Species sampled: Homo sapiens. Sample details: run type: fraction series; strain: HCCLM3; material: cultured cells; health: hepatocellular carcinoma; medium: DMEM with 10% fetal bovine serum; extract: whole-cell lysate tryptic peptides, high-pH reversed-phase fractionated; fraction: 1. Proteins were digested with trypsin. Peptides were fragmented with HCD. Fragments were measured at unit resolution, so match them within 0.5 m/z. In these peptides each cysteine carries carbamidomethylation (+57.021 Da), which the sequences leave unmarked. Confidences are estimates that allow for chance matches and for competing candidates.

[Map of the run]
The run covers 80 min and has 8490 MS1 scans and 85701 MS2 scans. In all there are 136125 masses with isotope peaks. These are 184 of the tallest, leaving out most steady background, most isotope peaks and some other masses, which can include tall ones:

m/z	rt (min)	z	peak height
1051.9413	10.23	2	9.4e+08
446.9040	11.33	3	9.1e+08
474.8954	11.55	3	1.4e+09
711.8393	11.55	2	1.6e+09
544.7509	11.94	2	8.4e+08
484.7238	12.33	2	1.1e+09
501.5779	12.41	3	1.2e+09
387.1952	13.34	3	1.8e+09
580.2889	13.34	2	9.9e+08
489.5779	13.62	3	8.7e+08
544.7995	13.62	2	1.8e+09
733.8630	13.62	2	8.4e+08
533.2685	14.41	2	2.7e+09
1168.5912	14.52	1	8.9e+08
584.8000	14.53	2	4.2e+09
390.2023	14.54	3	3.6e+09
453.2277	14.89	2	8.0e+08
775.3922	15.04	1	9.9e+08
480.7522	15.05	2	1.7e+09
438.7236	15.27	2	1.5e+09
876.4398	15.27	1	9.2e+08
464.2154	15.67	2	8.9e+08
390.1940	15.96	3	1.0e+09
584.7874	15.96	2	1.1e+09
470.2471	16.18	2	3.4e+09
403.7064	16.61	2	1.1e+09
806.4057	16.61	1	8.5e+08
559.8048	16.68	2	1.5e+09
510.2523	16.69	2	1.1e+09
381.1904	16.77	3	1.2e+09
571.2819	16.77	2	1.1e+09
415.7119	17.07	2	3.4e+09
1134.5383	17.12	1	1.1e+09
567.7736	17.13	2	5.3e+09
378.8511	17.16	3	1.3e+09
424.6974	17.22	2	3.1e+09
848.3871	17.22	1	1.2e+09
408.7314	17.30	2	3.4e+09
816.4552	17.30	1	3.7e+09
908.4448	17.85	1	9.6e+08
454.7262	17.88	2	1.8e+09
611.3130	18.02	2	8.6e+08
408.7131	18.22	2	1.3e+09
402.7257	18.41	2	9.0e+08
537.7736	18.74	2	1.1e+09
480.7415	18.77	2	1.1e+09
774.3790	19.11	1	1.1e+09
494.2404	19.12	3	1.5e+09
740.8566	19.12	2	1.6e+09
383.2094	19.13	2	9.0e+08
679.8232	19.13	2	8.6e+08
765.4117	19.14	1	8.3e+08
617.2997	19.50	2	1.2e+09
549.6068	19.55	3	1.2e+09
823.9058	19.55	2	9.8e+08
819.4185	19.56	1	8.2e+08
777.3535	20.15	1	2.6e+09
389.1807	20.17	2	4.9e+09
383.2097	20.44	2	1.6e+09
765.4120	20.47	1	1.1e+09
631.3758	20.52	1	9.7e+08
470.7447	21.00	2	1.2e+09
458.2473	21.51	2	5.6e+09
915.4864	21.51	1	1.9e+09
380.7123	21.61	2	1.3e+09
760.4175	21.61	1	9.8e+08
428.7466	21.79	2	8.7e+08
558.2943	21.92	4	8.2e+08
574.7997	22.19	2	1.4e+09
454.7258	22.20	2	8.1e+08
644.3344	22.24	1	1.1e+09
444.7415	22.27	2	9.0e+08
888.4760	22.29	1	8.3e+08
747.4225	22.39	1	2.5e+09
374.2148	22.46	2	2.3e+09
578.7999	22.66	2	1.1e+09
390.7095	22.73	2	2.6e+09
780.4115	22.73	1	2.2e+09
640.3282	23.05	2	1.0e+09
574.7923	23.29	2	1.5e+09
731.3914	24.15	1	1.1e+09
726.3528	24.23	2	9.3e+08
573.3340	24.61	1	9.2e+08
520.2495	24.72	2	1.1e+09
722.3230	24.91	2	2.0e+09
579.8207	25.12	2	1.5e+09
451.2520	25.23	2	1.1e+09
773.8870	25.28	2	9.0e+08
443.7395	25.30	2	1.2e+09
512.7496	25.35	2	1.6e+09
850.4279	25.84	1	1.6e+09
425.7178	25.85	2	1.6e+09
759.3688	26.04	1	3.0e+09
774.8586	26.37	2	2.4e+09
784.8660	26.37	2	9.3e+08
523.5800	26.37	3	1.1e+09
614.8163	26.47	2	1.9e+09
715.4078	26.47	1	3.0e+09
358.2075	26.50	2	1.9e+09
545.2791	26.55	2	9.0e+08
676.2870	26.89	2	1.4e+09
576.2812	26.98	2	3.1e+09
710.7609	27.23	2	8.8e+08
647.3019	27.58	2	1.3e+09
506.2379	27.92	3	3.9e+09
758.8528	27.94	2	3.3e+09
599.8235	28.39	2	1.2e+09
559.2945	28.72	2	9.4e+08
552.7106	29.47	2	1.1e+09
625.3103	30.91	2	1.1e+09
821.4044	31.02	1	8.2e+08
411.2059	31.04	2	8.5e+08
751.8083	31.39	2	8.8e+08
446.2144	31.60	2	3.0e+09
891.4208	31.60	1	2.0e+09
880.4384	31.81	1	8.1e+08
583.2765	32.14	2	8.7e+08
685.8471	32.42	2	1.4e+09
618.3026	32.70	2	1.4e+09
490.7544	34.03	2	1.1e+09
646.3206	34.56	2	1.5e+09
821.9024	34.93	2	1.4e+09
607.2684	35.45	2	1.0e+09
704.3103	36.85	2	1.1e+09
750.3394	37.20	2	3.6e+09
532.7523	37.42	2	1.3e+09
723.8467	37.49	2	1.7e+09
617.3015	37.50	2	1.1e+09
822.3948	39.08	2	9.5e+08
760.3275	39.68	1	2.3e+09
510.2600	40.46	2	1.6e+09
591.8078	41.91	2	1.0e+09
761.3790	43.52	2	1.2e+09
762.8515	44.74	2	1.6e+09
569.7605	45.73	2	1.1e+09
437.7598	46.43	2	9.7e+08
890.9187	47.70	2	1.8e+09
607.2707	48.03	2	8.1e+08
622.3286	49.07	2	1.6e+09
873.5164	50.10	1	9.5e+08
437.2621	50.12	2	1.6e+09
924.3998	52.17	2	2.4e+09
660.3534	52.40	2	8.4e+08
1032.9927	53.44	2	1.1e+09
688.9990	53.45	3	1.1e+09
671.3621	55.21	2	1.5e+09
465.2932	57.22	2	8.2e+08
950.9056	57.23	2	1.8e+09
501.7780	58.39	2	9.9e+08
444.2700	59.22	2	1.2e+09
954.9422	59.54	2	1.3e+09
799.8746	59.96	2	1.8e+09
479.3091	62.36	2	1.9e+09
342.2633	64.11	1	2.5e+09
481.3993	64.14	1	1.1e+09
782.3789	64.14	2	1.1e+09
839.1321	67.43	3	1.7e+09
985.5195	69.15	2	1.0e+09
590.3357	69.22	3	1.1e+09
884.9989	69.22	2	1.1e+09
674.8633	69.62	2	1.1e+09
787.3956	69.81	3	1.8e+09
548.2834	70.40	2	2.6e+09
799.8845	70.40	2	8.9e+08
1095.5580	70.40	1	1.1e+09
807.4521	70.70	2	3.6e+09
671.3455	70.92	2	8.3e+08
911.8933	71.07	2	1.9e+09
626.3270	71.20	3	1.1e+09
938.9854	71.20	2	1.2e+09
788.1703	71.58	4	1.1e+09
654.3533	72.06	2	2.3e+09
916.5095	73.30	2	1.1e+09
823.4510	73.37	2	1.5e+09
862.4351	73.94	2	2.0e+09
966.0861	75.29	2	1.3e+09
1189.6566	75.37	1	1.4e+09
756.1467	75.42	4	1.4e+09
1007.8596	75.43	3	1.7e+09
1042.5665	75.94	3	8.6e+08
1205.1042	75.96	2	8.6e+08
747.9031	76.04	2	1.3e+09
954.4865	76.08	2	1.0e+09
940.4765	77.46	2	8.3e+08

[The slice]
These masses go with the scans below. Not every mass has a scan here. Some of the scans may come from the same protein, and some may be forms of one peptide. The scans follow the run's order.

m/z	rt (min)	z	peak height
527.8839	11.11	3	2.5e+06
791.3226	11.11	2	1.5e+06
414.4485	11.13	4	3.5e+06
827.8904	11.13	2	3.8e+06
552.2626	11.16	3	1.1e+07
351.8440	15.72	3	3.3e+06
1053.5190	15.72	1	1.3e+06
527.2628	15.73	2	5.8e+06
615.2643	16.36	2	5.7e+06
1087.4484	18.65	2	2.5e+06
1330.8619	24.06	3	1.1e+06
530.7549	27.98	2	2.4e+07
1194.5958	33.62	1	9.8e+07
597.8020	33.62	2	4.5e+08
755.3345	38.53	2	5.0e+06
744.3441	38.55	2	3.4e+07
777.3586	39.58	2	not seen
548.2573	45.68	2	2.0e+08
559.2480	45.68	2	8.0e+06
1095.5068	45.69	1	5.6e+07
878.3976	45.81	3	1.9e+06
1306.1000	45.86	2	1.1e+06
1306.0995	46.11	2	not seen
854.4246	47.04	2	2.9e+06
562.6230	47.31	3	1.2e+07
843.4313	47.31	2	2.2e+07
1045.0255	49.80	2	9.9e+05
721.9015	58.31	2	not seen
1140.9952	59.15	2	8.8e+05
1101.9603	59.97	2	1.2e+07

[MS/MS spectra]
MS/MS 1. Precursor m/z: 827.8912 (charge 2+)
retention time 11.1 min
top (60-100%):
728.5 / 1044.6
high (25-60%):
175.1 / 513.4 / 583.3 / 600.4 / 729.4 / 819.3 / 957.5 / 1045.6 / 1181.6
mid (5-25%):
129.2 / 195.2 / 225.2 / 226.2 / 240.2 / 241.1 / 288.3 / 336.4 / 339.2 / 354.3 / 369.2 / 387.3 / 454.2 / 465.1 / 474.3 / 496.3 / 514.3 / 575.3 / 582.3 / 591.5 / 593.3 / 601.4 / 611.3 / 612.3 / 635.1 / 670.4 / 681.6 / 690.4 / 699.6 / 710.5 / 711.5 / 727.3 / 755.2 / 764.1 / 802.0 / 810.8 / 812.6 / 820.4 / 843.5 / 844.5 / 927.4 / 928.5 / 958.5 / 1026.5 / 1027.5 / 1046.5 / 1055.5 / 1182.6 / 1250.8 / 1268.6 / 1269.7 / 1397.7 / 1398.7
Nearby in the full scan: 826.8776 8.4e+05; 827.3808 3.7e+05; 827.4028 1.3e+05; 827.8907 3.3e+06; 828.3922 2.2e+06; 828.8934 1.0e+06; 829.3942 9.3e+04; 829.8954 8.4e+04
Peptide matches:
1) KEESHSNDQSPQIR (confident, 99%)
Protein: Echinoderm microtubule-associated protein-like 4 (EML4, Q9HC35)
Ion assignments:
y9	1044.6
y6	728.5
y9 isotope	1045.6
y4	513.4
y8	957.5
y1	175.1
parent-H2O++	819.3
y5	600.4
y6 isotope	729.4
y10	1181.6
b5	611.3
y8 isotope	958.5
y7	843.5
y11	1268.6
y12++	699.6
y10++	591.5
y10 isotope	1182.6
y4-NH3	496.3
b8	927.4
y11 isotope	1269.7
y4 isotope	514.3
y13++	764.1
y9-NH3 or a9	1027.5
y11++	635.1
b3-H2O	369.2
b2-H2O	240.2
y5-H2O or y10-H2O++	582.3
y12	1397.7
y7 isotope	844.5
y2	288.3
y9-H2O	1026.5
a6	670.4
b8 isotope	928.5
b5 isotope	612.3
b4	474.3
b5-H2O	593.3
b3	387.3
y6-H2O	710.5
y5 isotope	601.4
y12 isotope	1398.7
b9	1055.5
y12-H2O++	690.4

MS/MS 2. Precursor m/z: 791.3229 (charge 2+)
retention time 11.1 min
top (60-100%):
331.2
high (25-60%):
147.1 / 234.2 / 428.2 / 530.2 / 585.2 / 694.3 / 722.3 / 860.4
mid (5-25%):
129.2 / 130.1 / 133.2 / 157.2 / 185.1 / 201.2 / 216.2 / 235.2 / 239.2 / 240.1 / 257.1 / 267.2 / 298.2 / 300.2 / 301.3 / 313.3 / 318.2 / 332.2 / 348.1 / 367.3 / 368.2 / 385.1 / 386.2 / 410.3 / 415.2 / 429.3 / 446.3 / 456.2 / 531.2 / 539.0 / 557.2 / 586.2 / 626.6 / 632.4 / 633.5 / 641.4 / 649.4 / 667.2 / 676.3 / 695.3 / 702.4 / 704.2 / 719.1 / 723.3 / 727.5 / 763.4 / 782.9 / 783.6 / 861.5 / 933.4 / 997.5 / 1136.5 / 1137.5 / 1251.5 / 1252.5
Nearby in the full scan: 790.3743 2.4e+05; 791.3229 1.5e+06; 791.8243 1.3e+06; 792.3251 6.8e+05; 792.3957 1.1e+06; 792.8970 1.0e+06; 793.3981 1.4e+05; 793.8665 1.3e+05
Peptide matches:
1) ASCHEHPMADDPSK (confident, 99%)
Protein: Oxysterol-binding protein-related protein 10 (OSBPL10, Q9BXB5)
Ion assignments:
y3	331.2
b5	585.2
b6	722.3
y2	234.2
y8	860.4
y1	147.1
a6	694.3
a4 or y4-H2O	428.2
y1-H2O	129.2
b11	1251.5
b6 isotope	723.3
b11 isotope	1252.5
y8 isotope	861.5
y4	446.3
y6	632.4
a5	557.2
b4	456.2
b5 isotope	586.2
y3-H2O	313.3
y9	997.5
y2-H2O	216.2
y7	763.4
y6 isotope	633.5
b8-NH3	933.4
b10	1136.5

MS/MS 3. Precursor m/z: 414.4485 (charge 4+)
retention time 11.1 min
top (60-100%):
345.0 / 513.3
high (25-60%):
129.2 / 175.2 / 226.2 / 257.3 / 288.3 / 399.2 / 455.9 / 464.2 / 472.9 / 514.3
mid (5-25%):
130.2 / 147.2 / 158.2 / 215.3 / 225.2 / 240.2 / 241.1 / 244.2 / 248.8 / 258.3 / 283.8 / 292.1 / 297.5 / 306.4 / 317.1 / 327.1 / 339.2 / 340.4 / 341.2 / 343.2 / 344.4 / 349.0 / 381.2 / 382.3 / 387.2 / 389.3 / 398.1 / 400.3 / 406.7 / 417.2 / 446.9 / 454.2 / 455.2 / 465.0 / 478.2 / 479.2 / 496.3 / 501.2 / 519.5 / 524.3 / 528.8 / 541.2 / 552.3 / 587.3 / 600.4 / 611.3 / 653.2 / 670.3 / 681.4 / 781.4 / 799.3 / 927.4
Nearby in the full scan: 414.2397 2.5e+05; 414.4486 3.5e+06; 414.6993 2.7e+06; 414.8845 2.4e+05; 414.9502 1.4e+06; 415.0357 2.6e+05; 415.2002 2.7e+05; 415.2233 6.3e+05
Same neutral mass as scan 1, in a different charge state and at about the same time. Recurring here: scan 1's b3, b5, b8, y1, y2, y4 and y5.
Peptide matches:
1) KEESHSNDQSPQIR (confident, 99%)
Protein: Echinoderm microtubule-associated protein-like 4 (EML4, Q9HC35)
Ion assignments:
y4	513.3
b8++	464.2
y3-NH3	399.2
y1	175.2
y4++	257.3
y2	288.3
y4 isotope	514.3
b7++	406.7
y4-NH3	496.3
y5	600.4
b5	611.3
y1-NH3	158.2
b8	927.4
b2-H2O	240.2
b5++	306.4
b3	387.2
y3-NH3 isotope	400.3

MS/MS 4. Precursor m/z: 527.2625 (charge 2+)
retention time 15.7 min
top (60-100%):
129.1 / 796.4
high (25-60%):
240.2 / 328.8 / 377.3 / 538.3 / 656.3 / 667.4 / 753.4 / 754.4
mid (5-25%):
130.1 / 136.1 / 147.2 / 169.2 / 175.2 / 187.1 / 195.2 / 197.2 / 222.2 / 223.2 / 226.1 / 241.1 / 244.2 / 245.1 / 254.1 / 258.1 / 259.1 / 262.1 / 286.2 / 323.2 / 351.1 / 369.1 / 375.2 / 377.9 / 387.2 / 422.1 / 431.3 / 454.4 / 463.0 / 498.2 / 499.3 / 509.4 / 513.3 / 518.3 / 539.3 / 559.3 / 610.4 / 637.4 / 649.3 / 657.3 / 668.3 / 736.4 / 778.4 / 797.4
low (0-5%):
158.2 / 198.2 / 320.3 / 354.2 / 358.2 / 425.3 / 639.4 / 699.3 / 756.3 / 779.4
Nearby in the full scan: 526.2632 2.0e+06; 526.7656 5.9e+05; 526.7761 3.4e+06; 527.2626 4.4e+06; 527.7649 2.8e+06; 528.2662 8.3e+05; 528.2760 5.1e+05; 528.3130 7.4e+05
Peptide matches:
1) EKEEYISR (confident, 99%)
Protein: Golgin subfamily A member 2 (GOLGA2, Q08379)
Ion assignments:
y6	796.4
y5	667.4
y4	538.3
b2-H2O	240.2
y1	175.2
y3	375.2
y6 isotope	797.4
y7++	463.0
y6-H2O	778.4
y2	262.1
parent-H2O++	518.3
b3-H2O	369.1
immonium Y	136.1
b4-NH3	499.3
y5-H2O	649.3
y2-NH3	245.1
y5 isotope	668.3
y2-H2O	244.2
b3	387.2
b2	258.1
y4 isotope	539.3
b4-H2O	498.2
y1-NH3	158.2
y3-NH3	358.2

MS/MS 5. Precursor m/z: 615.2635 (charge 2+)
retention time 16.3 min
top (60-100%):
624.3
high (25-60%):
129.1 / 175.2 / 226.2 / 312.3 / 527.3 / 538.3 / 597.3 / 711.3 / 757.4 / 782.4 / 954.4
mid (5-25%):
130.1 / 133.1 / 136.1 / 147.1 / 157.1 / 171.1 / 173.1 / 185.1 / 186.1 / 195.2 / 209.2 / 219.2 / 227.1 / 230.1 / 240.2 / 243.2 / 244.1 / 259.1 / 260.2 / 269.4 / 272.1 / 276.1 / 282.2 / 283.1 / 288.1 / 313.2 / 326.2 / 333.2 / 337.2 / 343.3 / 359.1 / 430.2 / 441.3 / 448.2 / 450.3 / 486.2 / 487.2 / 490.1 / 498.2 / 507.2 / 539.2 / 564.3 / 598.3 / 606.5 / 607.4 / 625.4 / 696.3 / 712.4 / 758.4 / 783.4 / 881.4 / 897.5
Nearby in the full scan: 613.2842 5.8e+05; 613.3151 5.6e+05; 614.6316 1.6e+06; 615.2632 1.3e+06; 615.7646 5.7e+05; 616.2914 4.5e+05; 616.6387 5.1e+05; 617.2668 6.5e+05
Peptide matches:
1) CDGDASPPSPAR (confident, 99%)
Protein: Histone RNA hairpin-binding protein (SLBP, Q14493)
Ion assignments:
y6	624.3
y7	711.3
y1	175.2
y8	782.4
y10	954.4
y5	527.3
b2	276.1
parent-H2O++	606.5
a1	133.1
y3	343.3
y6 isotope	625.4
b4	448.2
b3	333.2
y1-H2O	157.1
y3-NH3	326.2
y4 or b4-H2O	430.2
y8 isotope	783.4
y7 isotope	712.4
y9	897.5

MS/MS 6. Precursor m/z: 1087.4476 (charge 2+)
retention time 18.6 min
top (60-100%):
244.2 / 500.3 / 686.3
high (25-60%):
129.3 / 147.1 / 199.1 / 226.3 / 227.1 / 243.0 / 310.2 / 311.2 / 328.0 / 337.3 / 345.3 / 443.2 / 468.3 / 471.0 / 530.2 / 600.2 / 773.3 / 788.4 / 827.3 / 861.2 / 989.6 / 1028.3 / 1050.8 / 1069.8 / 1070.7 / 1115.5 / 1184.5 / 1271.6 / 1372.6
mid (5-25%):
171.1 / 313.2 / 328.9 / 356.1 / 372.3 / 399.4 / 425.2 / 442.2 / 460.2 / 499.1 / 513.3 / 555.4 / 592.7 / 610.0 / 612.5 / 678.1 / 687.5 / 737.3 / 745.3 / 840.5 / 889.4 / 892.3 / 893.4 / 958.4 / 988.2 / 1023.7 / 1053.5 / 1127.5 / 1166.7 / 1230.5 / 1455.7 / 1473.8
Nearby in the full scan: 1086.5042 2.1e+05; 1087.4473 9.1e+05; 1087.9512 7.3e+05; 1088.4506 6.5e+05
Peptide matches:
1) N(deam)GSNPETTTSGGCHSPEDTPK (leaning, 80%)
2) NGSN(deam)PETTTSGGCHSPEDTPK (doubtful, 10%)
The site of the modification is ambiguous.
Protein: Golgin subfamily A member 2 (GOLGA2, Q08379)
Ion assignments (top candidate):
y2	244.2
y6	686.3
y7	773.3
y11	1184.5
y3	345.3
y2-NH3	227.1
y12	1271.6
y13	1372.6
b6	600.2
y1	147.1
b3-NH3	243.0
a5 or y4-NH3	443.2
y10-H2O++	555.4
y4	460.2
y6 isotope	687.5
y4-H2O	442.2
y10	1127.5
y9-NH3	1053.5
y11++	592.7
y14-H2O	1455.7
b4-H2O	356.1
y14	1473.8
y14++	737.3

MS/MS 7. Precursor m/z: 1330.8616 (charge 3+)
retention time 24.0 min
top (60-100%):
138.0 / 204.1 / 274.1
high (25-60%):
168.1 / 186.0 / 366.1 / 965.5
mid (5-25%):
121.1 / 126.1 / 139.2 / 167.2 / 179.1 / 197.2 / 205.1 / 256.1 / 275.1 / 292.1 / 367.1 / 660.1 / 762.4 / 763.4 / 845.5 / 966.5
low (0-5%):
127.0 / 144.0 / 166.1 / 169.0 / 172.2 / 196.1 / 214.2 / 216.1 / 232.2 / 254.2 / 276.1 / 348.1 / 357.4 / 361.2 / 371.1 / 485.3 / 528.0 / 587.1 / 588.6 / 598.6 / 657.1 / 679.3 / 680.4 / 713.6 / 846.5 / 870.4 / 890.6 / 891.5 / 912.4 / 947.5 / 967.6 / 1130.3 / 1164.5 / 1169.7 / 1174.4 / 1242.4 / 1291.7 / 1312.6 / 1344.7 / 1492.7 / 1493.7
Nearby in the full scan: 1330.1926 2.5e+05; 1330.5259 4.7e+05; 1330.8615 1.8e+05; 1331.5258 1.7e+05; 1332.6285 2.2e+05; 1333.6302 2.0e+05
Peptide matches: none found

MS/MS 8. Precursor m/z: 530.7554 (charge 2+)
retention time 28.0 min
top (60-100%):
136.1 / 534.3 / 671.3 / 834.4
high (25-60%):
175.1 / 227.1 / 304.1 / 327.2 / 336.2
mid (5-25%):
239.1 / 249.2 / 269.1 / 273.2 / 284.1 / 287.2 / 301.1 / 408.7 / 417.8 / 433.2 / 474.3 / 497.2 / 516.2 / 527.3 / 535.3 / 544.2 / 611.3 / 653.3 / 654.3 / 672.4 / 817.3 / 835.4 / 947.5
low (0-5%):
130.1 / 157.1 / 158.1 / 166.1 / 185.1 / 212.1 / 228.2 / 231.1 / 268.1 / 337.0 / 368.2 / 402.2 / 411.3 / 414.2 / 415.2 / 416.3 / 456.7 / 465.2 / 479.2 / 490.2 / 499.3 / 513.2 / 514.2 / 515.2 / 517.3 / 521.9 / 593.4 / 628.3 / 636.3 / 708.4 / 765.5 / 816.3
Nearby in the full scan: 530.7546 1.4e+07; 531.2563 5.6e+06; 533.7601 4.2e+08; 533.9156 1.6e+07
Peptide matches: unknown

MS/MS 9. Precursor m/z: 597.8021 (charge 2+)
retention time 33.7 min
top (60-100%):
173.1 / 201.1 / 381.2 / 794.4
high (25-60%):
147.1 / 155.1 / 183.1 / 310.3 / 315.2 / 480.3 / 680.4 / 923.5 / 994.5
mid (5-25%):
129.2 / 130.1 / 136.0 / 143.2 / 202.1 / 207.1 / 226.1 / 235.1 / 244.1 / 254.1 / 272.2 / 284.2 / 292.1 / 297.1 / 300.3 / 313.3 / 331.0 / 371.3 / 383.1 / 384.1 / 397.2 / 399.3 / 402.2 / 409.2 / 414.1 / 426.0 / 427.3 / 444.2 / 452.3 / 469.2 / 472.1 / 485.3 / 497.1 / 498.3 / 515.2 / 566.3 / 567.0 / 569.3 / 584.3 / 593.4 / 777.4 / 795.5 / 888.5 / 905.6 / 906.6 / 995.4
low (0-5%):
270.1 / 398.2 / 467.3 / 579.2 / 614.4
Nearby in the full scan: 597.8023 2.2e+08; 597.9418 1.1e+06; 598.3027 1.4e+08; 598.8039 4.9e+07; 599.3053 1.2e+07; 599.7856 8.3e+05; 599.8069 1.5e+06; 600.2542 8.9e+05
Peptide matches:
1) EAAENSLVAYK (confident, 99%)
Protein: 14-3-3 protein epsilon (YWHAE, P62258)
Ion assignments:
y3	381.2
b2	201.1
a2	173.1
y7	794.4
y4	480.3
y2	310.3
y8	923.5
y6	680.4
y1	147.1
y9	994.5
b2-H2O	183.1
y7-NH3	777.4
y5	593.4
y1-H2O	129.2
y8-H2O	905.6
immonium Y	136.0
b6-H2O	584.3
y8-H2O isotope	906.6
b5-H2O	497.1
b3-H2O	254.1
b3	272.2
y7 isotope	795.5
b5	515.2
y5++	297.1
a3	244.1
b4-H2O	383.1
y2-H2O	292.1
y9 isotope	995.4

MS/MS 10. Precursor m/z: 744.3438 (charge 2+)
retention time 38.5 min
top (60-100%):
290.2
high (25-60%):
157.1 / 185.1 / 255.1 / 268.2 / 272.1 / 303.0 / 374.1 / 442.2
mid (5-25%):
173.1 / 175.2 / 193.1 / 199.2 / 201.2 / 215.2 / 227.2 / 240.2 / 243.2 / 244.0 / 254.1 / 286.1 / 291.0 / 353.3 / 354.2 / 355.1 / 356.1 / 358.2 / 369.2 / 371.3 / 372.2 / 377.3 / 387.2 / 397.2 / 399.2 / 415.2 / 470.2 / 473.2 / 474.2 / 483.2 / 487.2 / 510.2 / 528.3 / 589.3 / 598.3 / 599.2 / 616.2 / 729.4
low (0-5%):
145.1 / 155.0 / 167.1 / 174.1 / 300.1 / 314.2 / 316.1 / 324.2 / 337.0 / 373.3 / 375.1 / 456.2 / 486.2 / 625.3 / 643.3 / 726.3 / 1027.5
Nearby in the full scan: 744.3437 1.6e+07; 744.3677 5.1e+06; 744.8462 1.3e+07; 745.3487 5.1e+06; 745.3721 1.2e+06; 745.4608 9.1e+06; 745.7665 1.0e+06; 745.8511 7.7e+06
Peptide matches:
1) ATLLEDQQDPSPSS (confident, 99%)
Protein: Echinoderm microtubule-associated protein-like 4 (EML4, Q9HC35)
Ion assignments:
y3	290.2
b3-H2O	268.2
y3-H2O	272.1
y5	474.2
b3	286.1
b4	399.2
a4	371.3
y2	193.1
y4	377.3
b2	173.1
y6	589.3
b5	528.3
b5-H2O	510.2
y5-H2O	456.2
a2	145.1
b6-H2O	625.3
b6	643.3
b2-H2O	155.0

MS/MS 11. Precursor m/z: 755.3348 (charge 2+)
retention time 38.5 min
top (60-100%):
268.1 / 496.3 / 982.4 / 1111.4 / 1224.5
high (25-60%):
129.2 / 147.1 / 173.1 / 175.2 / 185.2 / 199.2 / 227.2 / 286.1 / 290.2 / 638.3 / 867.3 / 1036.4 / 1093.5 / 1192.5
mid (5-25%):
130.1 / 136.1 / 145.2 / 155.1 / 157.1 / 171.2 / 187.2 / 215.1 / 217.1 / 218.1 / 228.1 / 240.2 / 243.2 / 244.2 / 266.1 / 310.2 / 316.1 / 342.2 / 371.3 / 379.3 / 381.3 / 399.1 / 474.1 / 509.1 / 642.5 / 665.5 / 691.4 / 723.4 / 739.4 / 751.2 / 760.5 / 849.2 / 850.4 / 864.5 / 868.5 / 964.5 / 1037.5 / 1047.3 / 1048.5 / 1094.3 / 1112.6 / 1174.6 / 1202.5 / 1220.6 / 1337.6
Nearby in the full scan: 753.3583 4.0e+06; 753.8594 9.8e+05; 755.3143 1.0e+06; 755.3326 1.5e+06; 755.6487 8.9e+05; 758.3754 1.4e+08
Relative to scan 10, this peptide measures about 21.98 Da heavier. Recurring here: scan 10's b2, b3, b4, y3 and y5.
Peptide matches:
1) ATLLEDQQDPSPSS, carrying a sodium ion in place of a proton (+21.982 Da) at an undetermined site (fairly confident, 90%)
Protein: Echinoderm microtubule-associated protein-like 4 (EML4, Q9HC35)
Ion assignments:
y10	1111.4
b3-H2O	268.1
y11	1224.5
y9	982.4
y3	290.2
y8	867.3
b9	1036.4
b2	173.1
b3	286.1
b11	1220.6
b2-H2O	155.1
b4	399.1
a2	145.2
b11-H2O	1202.5
y12	1337.6
y10 isotope	1112.6
a4	371.3
b9 isotope	1037.5
y8 isotope	868.5
y5	474.1
y7	739.4
b4-H2O	381.3

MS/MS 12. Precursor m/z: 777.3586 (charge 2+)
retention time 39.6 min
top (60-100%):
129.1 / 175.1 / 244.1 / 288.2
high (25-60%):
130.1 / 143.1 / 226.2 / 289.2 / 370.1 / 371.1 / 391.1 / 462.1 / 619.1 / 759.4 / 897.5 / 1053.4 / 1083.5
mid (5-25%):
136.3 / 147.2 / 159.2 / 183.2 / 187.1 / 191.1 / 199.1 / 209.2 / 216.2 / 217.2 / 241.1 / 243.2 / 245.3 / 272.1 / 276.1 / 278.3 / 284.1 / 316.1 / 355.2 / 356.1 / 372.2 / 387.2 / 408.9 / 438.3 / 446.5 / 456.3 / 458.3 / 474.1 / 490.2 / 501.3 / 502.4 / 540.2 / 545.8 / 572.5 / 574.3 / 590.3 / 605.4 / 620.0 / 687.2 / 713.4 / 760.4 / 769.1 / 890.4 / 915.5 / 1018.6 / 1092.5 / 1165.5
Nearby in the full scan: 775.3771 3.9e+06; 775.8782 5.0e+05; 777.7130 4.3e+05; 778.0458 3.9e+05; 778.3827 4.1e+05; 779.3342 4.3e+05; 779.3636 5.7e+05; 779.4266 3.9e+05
Peptide matches:
1) SMDKSDEELQFPK (fairly confident, 90%)
Protein: Protein spire homolog 1 (SPIRE1, Q08AE8)
Ion assignments:
y2	244.1
y1-H2O	129.1
y2-H2O	226.2
y3	391.1
b4	462.1
y9	1092.5
a2	191.1
y1	147.2
y7	890.4
y4-H2O	501.3
b3-H2O	316.1

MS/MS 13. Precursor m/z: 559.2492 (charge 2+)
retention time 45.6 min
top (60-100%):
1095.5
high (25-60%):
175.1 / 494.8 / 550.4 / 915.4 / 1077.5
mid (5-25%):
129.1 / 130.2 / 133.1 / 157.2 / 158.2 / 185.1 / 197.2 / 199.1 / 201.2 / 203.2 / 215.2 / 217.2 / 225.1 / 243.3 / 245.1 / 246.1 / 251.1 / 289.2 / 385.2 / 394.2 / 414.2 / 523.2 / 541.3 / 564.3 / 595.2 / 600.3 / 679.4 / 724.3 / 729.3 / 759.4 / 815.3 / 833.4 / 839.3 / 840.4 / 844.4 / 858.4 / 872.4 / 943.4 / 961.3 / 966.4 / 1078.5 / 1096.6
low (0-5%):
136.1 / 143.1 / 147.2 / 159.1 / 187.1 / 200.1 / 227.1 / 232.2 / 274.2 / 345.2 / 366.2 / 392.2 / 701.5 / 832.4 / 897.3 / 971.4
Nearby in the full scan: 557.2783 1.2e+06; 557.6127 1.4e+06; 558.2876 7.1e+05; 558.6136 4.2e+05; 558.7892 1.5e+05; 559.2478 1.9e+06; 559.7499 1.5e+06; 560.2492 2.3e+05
Peptide matches:
1) ELEEWYAR with a sodium ion in place of a proton (+21.982 Da) (unlocalised) (fairly confident, 90%)
Protein: Clathrin light chain A (CLTA, P09496)
Ion assignments:
parent-H2O++	550.4
y7++	494.8
y1	175.1
a7	915.4
a2	215.2
y4	595.2
y6-NH3	858.4
y5	724.3
b7	943.4
y1-NH3	158.2
b3	394.2
a6	844.4
b4	523.2
b6	872.4
y1-H2O	157.2
b2	243.3
b2-H2O	225.1
y7-NH3	971.4
y3-NH3	392.2
a3	366.2
immonium Y	136.1

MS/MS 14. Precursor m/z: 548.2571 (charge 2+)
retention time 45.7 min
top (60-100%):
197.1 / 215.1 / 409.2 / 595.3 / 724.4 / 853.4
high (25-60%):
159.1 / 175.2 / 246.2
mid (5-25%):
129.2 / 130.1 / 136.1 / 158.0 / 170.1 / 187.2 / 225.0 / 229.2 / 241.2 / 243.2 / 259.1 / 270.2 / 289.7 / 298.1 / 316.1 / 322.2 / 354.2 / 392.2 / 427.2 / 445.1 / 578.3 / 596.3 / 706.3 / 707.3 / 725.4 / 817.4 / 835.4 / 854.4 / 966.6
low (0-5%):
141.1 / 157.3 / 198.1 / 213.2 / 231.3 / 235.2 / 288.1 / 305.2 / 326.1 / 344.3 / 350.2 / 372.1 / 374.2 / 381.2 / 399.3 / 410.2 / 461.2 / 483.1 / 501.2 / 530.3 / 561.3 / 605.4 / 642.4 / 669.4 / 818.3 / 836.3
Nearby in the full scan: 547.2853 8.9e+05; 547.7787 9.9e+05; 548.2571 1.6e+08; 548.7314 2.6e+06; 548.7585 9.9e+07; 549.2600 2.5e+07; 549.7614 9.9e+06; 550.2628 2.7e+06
Against scan 13, the neutral mass is about 21.98 Da lighter. Shared peaks include scan 13's b2, y1, y4 and y5. Moved by the same mass: scan 13's b3 to 372.1, b4 to 501.2.
Peptide matches:
1) ELEEWYAR (confident, 99%)
Protein: Clathrin light chain A (CLTA, P09496)
Ion assignments:
y4	595.3
a2	215.1
y6	853.4
y3	409.2
y5	724.4
y2	246.2
immonium W	159.1
y1	175.2
b2-H2O	225.0
y5-H2O	706.3
y6-H2O	835.4
b2	243.2
b3-H2O	354.2
y6 isotope	854.4
y2-NH3	229.2
y3-NH3	392.2
y7	966.6
immonium Y	136.1
y4-NH3	578.3
y5 isotope	725.4
y1-NH3	158.0
y4 isotope	596.3
b3	372.1
b5-H2O	669.4
y3 isotope	410.2
b4	501.2

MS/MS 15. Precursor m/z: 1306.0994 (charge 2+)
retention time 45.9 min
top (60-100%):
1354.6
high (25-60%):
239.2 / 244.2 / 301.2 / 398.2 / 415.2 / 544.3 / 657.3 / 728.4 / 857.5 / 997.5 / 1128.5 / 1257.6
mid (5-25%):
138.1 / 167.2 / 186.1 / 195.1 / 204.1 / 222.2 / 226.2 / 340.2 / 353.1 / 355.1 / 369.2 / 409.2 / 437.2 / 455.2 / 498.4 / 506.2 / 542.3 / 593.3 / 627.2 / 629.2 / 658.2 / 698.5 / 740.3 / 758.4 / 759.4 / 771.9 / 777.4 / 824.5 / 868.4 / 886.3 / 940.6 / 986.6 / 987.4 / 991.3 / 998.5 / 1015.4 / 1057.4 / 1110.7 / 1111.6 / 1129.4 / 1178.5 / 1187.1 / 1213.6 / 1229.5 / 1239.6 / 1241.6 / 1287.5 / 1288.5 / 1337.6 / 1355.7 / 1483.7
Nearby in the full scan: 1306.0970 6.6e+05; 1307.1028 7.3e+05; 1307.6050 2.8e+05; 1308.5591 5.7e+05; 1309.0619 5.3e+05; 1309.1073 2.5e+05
Peptide matches:
1) THTDSSEKELEPEAAEEALENGPK (confident, 99%)
Protein: Golgi resident protein GCP60 (ACBD3, Q9H3P7)
Ion assignments:
y13 or b12	1354.6
b2	239.2
y4	415.2
b9-H2O	997.5
b10 or y11	1128.5
y5	544.3
y12	1257.6
y7	728.4
y2	244.2
y4-NH3	398.2
y3	301.2
y8	857.5
y6	657.3
b7	758.4
b7-H2O	740.3
b11-H2O or y12-H2O	1239.6
b4	455.2
b3	340.2
b12-NH3 or y13-NH3	1337.6
a11	1229.5
b4-H2O	437.2
b5	542.3
y2-H2O	226.2
b8-H2O	868.4
b7 isotope	759.4
b6	629.2
b9	1015.4
y14	1483.7
b8	886.3
y6 isotope	658.2
a9	987.4
y22++	1187.1
y9	986.6

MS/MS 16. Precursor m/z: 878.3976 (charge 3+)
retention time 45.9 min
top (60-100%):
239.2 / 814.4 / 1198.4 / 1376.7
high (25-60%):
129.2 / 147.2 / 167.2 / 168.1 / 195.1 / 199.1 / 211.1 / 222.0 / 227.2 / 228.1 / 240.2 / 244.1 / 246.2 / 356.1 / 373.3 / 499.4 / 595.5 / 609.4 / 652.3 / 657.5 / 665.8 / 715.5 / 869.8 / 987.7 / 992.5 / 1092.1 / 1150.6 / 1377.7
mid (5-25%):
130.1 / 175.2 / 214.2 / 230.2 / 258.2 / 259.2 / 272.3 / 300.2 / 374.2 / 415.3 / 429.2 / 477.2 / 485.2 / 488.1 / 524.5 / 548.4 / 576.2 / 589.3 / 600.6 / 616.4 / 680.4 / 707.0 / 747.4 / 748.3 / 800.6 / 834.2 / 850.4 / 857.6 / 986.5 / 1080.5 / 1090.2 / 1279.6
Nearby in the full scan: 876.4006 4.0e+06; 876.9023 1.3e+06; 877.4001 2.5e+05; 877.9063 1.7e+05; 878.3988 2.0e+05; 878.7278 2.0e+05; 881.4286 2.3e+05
Peptide matches:
1) THTDSSEKELEPEAAEEALENGPK plus a sodium ion in place of a proton (+21.982 Da), site not determined (tentative, 40%)
Protein: Golgi resident protein GCP60 (ACBD3, Q9H3P7), if the peptide is right
Ion assignments:
b2	239.2
y22++	1198.4
y13	1376.7
y2	244.1
y13 isotope	1377.7
y1-H2O	129.2
y6	657.5
y1	147.2
y11	1150.6
a2	211.1
y4	415.3
y8	857.6
y20++	1090.2
y8++	429.2
y12	1279.6

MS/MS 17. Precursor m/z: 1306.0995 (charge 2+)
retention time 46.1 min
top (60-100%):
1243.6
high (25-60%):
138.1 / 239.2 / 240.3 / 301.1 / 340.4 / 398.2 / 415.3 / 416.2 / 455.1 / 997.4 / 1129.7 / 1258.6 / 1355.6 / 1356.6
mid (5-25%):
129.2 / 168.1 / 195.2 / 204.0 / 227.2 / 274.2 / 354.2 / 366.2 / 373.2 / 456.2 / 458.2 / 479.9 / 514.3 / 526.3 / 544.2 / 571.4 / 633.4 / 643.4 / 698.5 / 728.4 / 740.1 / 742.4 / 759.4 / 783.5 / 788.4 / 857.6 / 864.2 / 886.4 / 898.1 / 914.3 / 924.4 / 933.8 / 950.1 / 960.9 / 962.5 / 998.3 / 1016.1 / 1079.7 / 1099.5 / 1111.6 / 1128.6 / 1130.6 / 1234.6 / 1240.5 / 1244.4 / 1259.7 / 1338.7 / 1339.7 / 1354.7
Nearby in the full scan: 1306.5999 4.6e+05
Same precursor as scan 15 and at about the same time. Recurring here: scan 15's b3, b4, b8, y3, y4, y5, y7 and y8.
Peptide matches:
1) THTDSSEKELEPEAAEEALENGPK (confident, 99%)
Protein: Golgi resident protein GCP60 (ACBD3, Q9H3P7)
Ion assignments:
y3	301.1
b2	239.2
b9-H2O	997.4
y4	415.3
b3	340.4
b4	455.1
y4-NH3	398.2
y1-H2O	129.2
y2-NH3	227.2
y8	857.6
y13 or b12	1354.7
y7	728.4
b8	886.4
y5	544.2
a5	514.3
y5-H2O	526.3
b9-H2O isotope	998.3
b11-NH3	1240.5
y14++ or b13++	742.4
b10-NH3 or y11-NH3	1111.6
b10 or y11	1128.6

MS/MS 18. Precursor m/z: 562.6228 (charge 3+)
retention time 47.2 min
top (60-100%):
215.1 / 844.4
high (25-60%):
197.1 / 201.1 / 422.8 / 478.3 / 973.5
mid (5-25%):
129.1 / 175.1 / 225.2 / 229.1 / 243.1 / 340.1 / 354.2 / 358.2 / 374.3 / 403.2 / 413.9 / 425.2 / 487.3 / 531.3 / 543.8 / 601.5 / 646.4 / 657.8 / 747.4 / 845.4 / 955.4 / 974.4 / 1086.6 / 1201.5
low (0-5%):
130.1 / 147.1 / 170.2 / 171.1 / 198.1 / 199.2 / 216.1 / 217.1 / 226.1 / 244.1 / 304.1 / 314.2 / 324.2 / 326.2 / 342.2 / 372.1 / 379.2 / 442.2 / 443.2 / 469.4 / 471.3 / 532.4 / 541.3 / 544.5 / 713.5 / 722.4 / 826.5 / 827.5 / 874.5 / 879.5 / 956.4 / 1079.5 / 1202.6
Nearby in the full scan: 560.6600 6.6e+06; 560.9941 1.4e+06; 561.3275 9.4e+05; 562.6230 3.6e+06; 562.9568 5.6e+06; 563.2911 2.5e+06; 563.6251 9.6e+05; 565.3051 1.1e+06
Peptide matches:
1) EIEIDIEPTDKVER (confident, 99%)
Protein: Ubiquitin-like protein NEDD8 (NEDD8, Q15843)
Ion assignments:
y7	844.4
a2	215.1
y7++	422.8
y8-H2O++	478.3
y8	973.5
y7 isotope	845.4
y10++	601.5
y4	531.3
b2-H2O	225.2
b2	243.1
y10	1201.5
y6	747.4
y1	175.1
y5	646.4
b3-H2O	354.2
y9	1086.6
y8 isotope	974.4
y8++	487.3
y9++	543.8
y3	403.2
y8-H2O	955.4
y6++	374.3
y11++	657.8
y7-H2O	826.5
y10 isotope	1202.6
b3	372.1
y2	304.1
y4 isotope	532.4
y12++	722.4

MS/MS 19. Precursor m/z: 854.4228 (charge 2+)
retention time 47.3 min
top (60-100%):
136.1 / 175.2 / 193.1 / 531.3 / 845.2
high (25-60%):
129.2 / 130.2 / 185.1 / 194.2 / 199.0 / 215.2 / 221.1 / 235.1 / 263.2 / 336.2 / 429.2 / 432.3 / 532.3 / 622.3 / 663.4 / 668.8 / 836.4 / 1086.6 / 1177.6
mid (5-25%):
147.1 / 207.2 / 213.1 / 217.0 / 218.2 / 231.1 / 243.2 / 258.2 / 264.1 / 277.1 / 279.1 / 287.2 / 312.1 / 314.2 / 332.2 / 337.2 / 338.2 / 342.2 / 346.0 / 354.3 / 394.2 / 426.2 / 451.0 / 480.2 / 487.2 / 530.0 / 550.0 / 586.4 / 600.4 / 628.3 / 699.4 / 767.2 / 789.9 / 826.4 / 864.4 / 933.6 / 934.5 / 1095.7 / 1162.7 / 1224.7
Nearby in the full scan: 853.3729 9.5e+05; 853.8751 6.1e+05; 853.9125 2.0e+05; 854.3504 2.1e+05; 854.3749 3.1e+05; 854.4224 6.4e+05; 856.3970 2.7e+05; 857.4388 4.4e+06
Compared with scan 18, this peptide measures about 21.98 Da heavier. Shared peaks include scan 18's b2, y1, y4, y8++ and y9. Moved by the same mass: scan 18's b3 to 394.2.
Peptide matches:
1) EIEIDIEPTDKVER with a sodium ion in place of a proton (+21.982 Da) (unlocalised) (fairly confident, 90%)
Protein: Ubiquitin-like protein NEDD8 (NEDD8, Q15843)
Ion assignments:
y4	531.3
parent-H2O++	845.2
y1	175.2
a2	215.2
b10	1177.6
b5	622.3
y9	1086.6
y4 isotope	532.3
a7	836.4
y5-H2O	628.3
y13++	789.9
b3	394.2
b7	864.4
y8++	487.2
b2	243.2

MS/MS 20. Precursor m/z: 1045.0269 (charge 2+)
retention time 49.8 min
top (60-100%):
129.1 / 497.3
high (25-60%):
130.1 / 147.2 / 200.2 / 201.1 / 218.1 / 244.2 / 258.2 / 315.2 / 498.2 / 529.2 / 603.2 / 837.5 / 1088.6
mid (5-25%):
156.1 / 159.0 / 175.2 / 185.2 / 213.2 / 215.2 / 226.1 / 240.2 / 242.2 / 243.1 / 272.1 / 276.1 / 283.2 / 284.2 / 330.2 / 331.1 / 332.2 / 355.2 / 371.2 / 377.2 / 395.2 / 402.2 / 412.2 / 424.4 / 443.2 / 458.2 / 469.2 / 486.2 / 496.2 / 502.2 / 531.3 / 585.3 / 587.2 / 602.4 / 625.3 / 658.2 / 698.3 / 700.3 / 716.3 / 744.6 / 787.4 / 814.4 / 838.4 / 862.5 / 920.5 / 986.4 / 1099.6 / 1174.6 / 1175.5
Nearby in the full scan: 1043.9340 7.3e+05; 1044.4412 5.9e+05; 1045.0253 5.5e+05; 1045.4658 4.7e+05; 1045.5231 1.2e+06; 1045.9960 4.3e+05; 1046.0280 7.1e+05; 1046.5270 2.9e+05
Peptide matches:
1) AKDVDKEEALQMEAEALAK (confident, 99%)
Protein: Phosphatidylinositol 4-phosphate 3-kinase C2 domain-containing subunit alpha (PIK3C2A, O00443)
Ion assignments:
y1-H2O	129.1
y2	218.1
y1	147.2
b3	315.2
y2-NH3	201.1
b2	200.2
b5	529.2
y6	602.4
y11	1174.6
y3	331.1
y4	402.2
y11 isotope	1175.5
y5	531.3
y8	862.5
b10	1099.6
b9	986.4
y6-NH3	585.3

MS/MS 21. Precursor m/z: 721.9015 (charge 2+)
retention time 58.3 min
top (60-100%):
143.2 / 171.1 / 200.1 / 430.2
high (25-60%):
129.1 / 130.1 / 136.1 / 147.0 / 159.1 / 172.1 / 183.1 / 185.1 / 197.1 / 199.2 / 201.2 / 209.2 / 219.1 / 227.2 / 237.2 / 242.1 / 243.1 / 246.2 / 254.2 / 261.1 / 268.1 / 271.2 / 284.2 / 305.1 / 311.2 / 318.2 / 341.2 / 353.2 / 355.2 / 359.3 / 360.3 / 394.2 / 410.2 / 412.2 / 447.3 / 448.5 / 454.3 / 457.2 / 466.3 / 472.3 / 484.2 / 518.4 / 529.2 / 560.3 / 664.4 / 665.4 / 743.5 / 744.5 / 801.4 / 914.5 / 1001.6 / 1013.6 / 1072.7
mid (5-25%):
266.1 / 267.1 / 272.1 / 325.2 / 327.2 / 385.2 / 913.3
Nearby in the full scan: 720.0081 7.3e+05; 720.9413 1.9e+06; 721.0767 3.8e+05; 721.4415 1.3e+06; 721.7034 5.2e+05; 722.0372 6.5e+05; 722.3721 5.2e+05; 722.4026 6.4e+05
Peptide matches:
1) YEHVLGALLSVGGK (confident, 99%)
Protein: Phosphatidylinositol 4-phosphate 3-kinase C2 domain-containing subunit alpha (PIK3C2A, O00443)
Ion assignments:
b3	430.2
y1-H2O	129.1
y5	447.3
y1	147.0
y10	914.5
y3	261.1
y8	744.5
y4	360.3
b4	529.2
y11	1013.6
b3-H2O	412.2
y9	801.4
y6	560.3

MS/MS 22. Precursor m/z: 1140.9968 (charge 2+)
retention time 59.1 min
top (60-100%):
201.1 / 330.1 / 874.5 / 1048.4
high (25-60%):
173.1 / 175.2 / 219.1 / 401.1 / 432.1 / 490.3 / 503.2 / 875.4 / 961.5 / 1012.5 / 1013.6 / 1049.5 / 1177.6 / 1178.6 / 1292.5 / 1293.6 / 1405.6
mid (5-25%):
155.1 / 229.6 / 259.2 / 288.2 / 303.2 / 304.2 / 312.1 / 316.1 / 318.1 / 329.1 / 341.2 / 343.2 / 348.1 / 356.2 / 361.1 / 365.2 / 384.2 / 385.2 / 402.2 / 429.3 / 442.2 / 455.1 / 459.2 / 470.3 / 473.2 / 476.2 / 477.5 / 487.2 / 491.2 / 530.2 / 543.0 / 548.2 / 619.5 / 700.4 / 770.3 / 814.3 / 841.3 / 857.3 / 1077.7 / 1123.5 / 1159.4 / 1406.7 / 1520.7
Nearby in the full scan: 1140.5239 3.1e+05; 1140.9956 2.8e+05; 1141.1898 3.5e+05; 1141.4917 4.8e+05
Peptide matches:
1) AEEAFVNDIDESSPGTEWER (confident, 99%)
Protein: Clathrin light chain A (CLTA, P09496)
Ion assignments:
b2	201.1
y7	874.5
b3	330.1
y9	1048.4
y10	1177.6
y11	1292.5
b4	401.1
y3	490.3
y1	175.2
y10 isotope	1178.6
a2	173.1
y12	1405.6
y9 isotope	1049.5
y7 isotope	875.4
y11 isotope	1293.6
y8	961.5
y7-NH3	857.3
y12 isotope	1406.7
b5	548.2
b3-H2O	312.1
b5-H2O	530.2
y3-NH3	473.2
y13	1520.7
y3 isotope	491.2
b4 isotope	402.2
y2	304.2

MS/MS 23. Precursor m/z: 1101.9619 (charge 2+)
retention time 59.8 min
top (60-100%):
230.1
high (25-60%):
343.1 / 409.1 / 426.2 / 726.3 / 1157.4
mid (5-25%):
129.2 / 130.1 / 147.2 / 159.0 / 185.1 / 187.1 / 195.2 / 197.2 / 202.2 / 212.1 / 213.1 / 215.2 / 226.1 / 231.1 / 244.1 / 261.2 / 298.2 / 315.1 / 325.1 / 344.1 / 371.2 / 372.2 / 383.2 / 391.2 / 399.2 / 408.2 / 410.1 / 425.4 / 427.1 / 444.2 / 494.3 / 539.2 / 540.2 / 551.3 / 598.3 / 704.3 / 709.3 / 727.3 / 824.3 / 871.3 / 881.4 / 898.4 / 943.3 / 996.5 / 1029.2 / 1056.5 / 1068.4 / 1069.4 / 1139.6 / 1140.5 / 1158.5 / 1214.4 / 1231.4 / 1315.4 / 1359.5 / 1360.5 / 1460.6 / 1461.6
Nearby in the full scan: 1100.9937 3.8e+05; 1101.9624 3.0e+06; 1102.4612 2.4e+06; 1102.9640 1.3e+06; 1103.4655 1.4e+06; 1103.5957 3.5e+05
Peptide matches:
1) DNLTLWTSDMQGDGEEQNK + a sodium ion in place of a proton (+21.982 Da) (site open) (fairly confident, 90%)
Protein: 14-3-3 protein epsilon (YWHAE, P62258)
Ion assignments:
b2	230.1
b4-H2O	426.2
y10	1157.4
b3	343.1
y6	726.3
y2	261.2
b4	444.2
y1-H2O	129.2
b2-NH3	213.1
y12	1359.5
y13	1460.6
y10 isotope	1158.5
immonium W	159.0
y3-NH3	372.2
b2-H2O	212.1
y1	147.2
a2	202.2
y8	898.4
y3-H2O	371.2
y6 isotope	727.3
b5-H2O	539.2
y6-NH3	709.3
y12 isotope	1360.5
y10-NH3	1140.5
a3	315.1
y7-NH3	824.3
b3-H2O	325.1
y2-NH3	244.1
y8-NH3	881.4
y15-H2O++	871.3
y13 isotope	1461.6

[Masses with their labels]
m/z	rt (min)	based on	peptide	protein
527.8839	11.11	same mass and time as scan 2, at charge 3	ASCHEHPMADDPSK	OSBPL10
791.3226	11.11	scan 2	ASCHEHPMADDPSK	OSBPL10
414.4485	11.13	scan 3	KEESHSNDQSPQIR	EML4
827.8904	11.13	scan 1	KEESHSNDQSPQIR	EML4
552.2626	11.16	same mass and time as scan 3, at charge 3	KEESHSNDQSPQIR	EML4
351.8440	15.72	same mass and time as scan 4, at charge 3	EKEEYISR	GOLGA2
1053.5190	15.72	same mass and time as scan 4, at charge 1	EKEEYISR	GOLGA2
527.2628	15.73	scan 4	EKEEYISR	GOLGA2
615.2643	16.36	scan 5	CDGDASPPSPAR	SLBP
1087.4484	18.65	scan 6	N(deam)GSNPETTTSGGCHSPEDTPK (site uncertain)	GOLGA2
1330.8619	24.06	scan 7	not assigned	-
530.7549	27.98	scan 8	not assigned	-
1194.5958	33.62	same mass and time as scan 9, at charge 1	EAAENSLVAYK	YWHAE
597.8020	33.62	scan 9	EAAENSLVAYK	YWHAE
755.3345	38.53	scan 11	ATLLEDQQDPSPSS and a sodium ion in place of a proton (+21.982 Da), position not fixed by the fragments	EML4
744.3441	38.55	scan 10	ATLLEDQQDPSPSS	EML4
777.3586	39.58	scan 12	SMDKSDEELQFPK	SPIRE1
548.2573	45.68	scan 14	ELEEWYAR	CLTA
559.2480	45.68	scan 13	ELEEWYAR and a sodium ion in place of a proton (+21.982 Da), position not fixed by the fragments	CLTA
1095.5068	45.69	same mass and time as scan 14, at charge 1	ELEEWYAR	CLTA
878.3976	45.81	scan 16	THTDSSEKELEPEAAEEALENGPK, carrying a sodium ion in place of a proton (+21.982 Da) at an undetermined site (only a guess)	ACBD3, if the peptide is right
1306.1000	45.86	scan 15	THTDSSEKELEPEAAEEALENGPK	ACBD3
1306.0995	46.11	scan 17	THTDSSEKELEPEAAEEALENGPK	ACBD3
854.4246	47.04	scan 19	EIEIDIEPTDKVER with a sodium ion in place of a proton (+21.982 Da); the site is not settled	NEDD8
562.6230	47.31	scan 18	EIEIDIEPTDKVER	NEDD8
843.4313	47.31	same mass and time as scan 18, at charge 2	EIEIDIEPTDKVER	NEDD8
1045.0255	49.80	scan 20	AKDVDKEEALQMEAEALAK	PIK3C2A
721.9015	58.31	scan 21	YEHVLGALLSVGGK	PIK3C2A
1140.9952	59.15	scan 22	AEEAFVNDIDESSPGTEWER	CLTA
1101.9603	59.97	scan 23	DNLTLWTSDMQGDGEEQNK with a sodium ion in place of a proton (+21.982 Da) (unlocalised)	YWHAE

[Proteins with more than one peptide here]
- Scans 1, 3, 10 and 11: 2 peptides of Echinoderm microtubule-associated protein-like 4 (EML4, Q9HC35). These scans cover residues 129-142 and 968-981 of its 981 residues.
- Scans 4 and 6: 2 peptides of Golgin subfamily A member 2 (GOLGA2, Q08379). These scans cover residues 52-72 and 863-870 of its 1002 residues.
- Scans 9 and 23: 2 peptides of 14-3-3 protein epsilon (YWHAE, P62258). These scans cover residues 143-153 and 226-244 of its 255 residues.
- Scans 13, 14 and 22: 2 peptides of Clathrin light chain A (CLTA, P09496). These scans cover residues 142-149 and 194-213 of its 248 residues.
- Scans 20 and 21: 2 peptides of Phosphatidylinositol 4-phosphate 3-kinase C2 domain-containing subunit alpha (PIK3C2A, O00443). These scans cover residues 23-41 and 1027-1040 of its 1686 residues.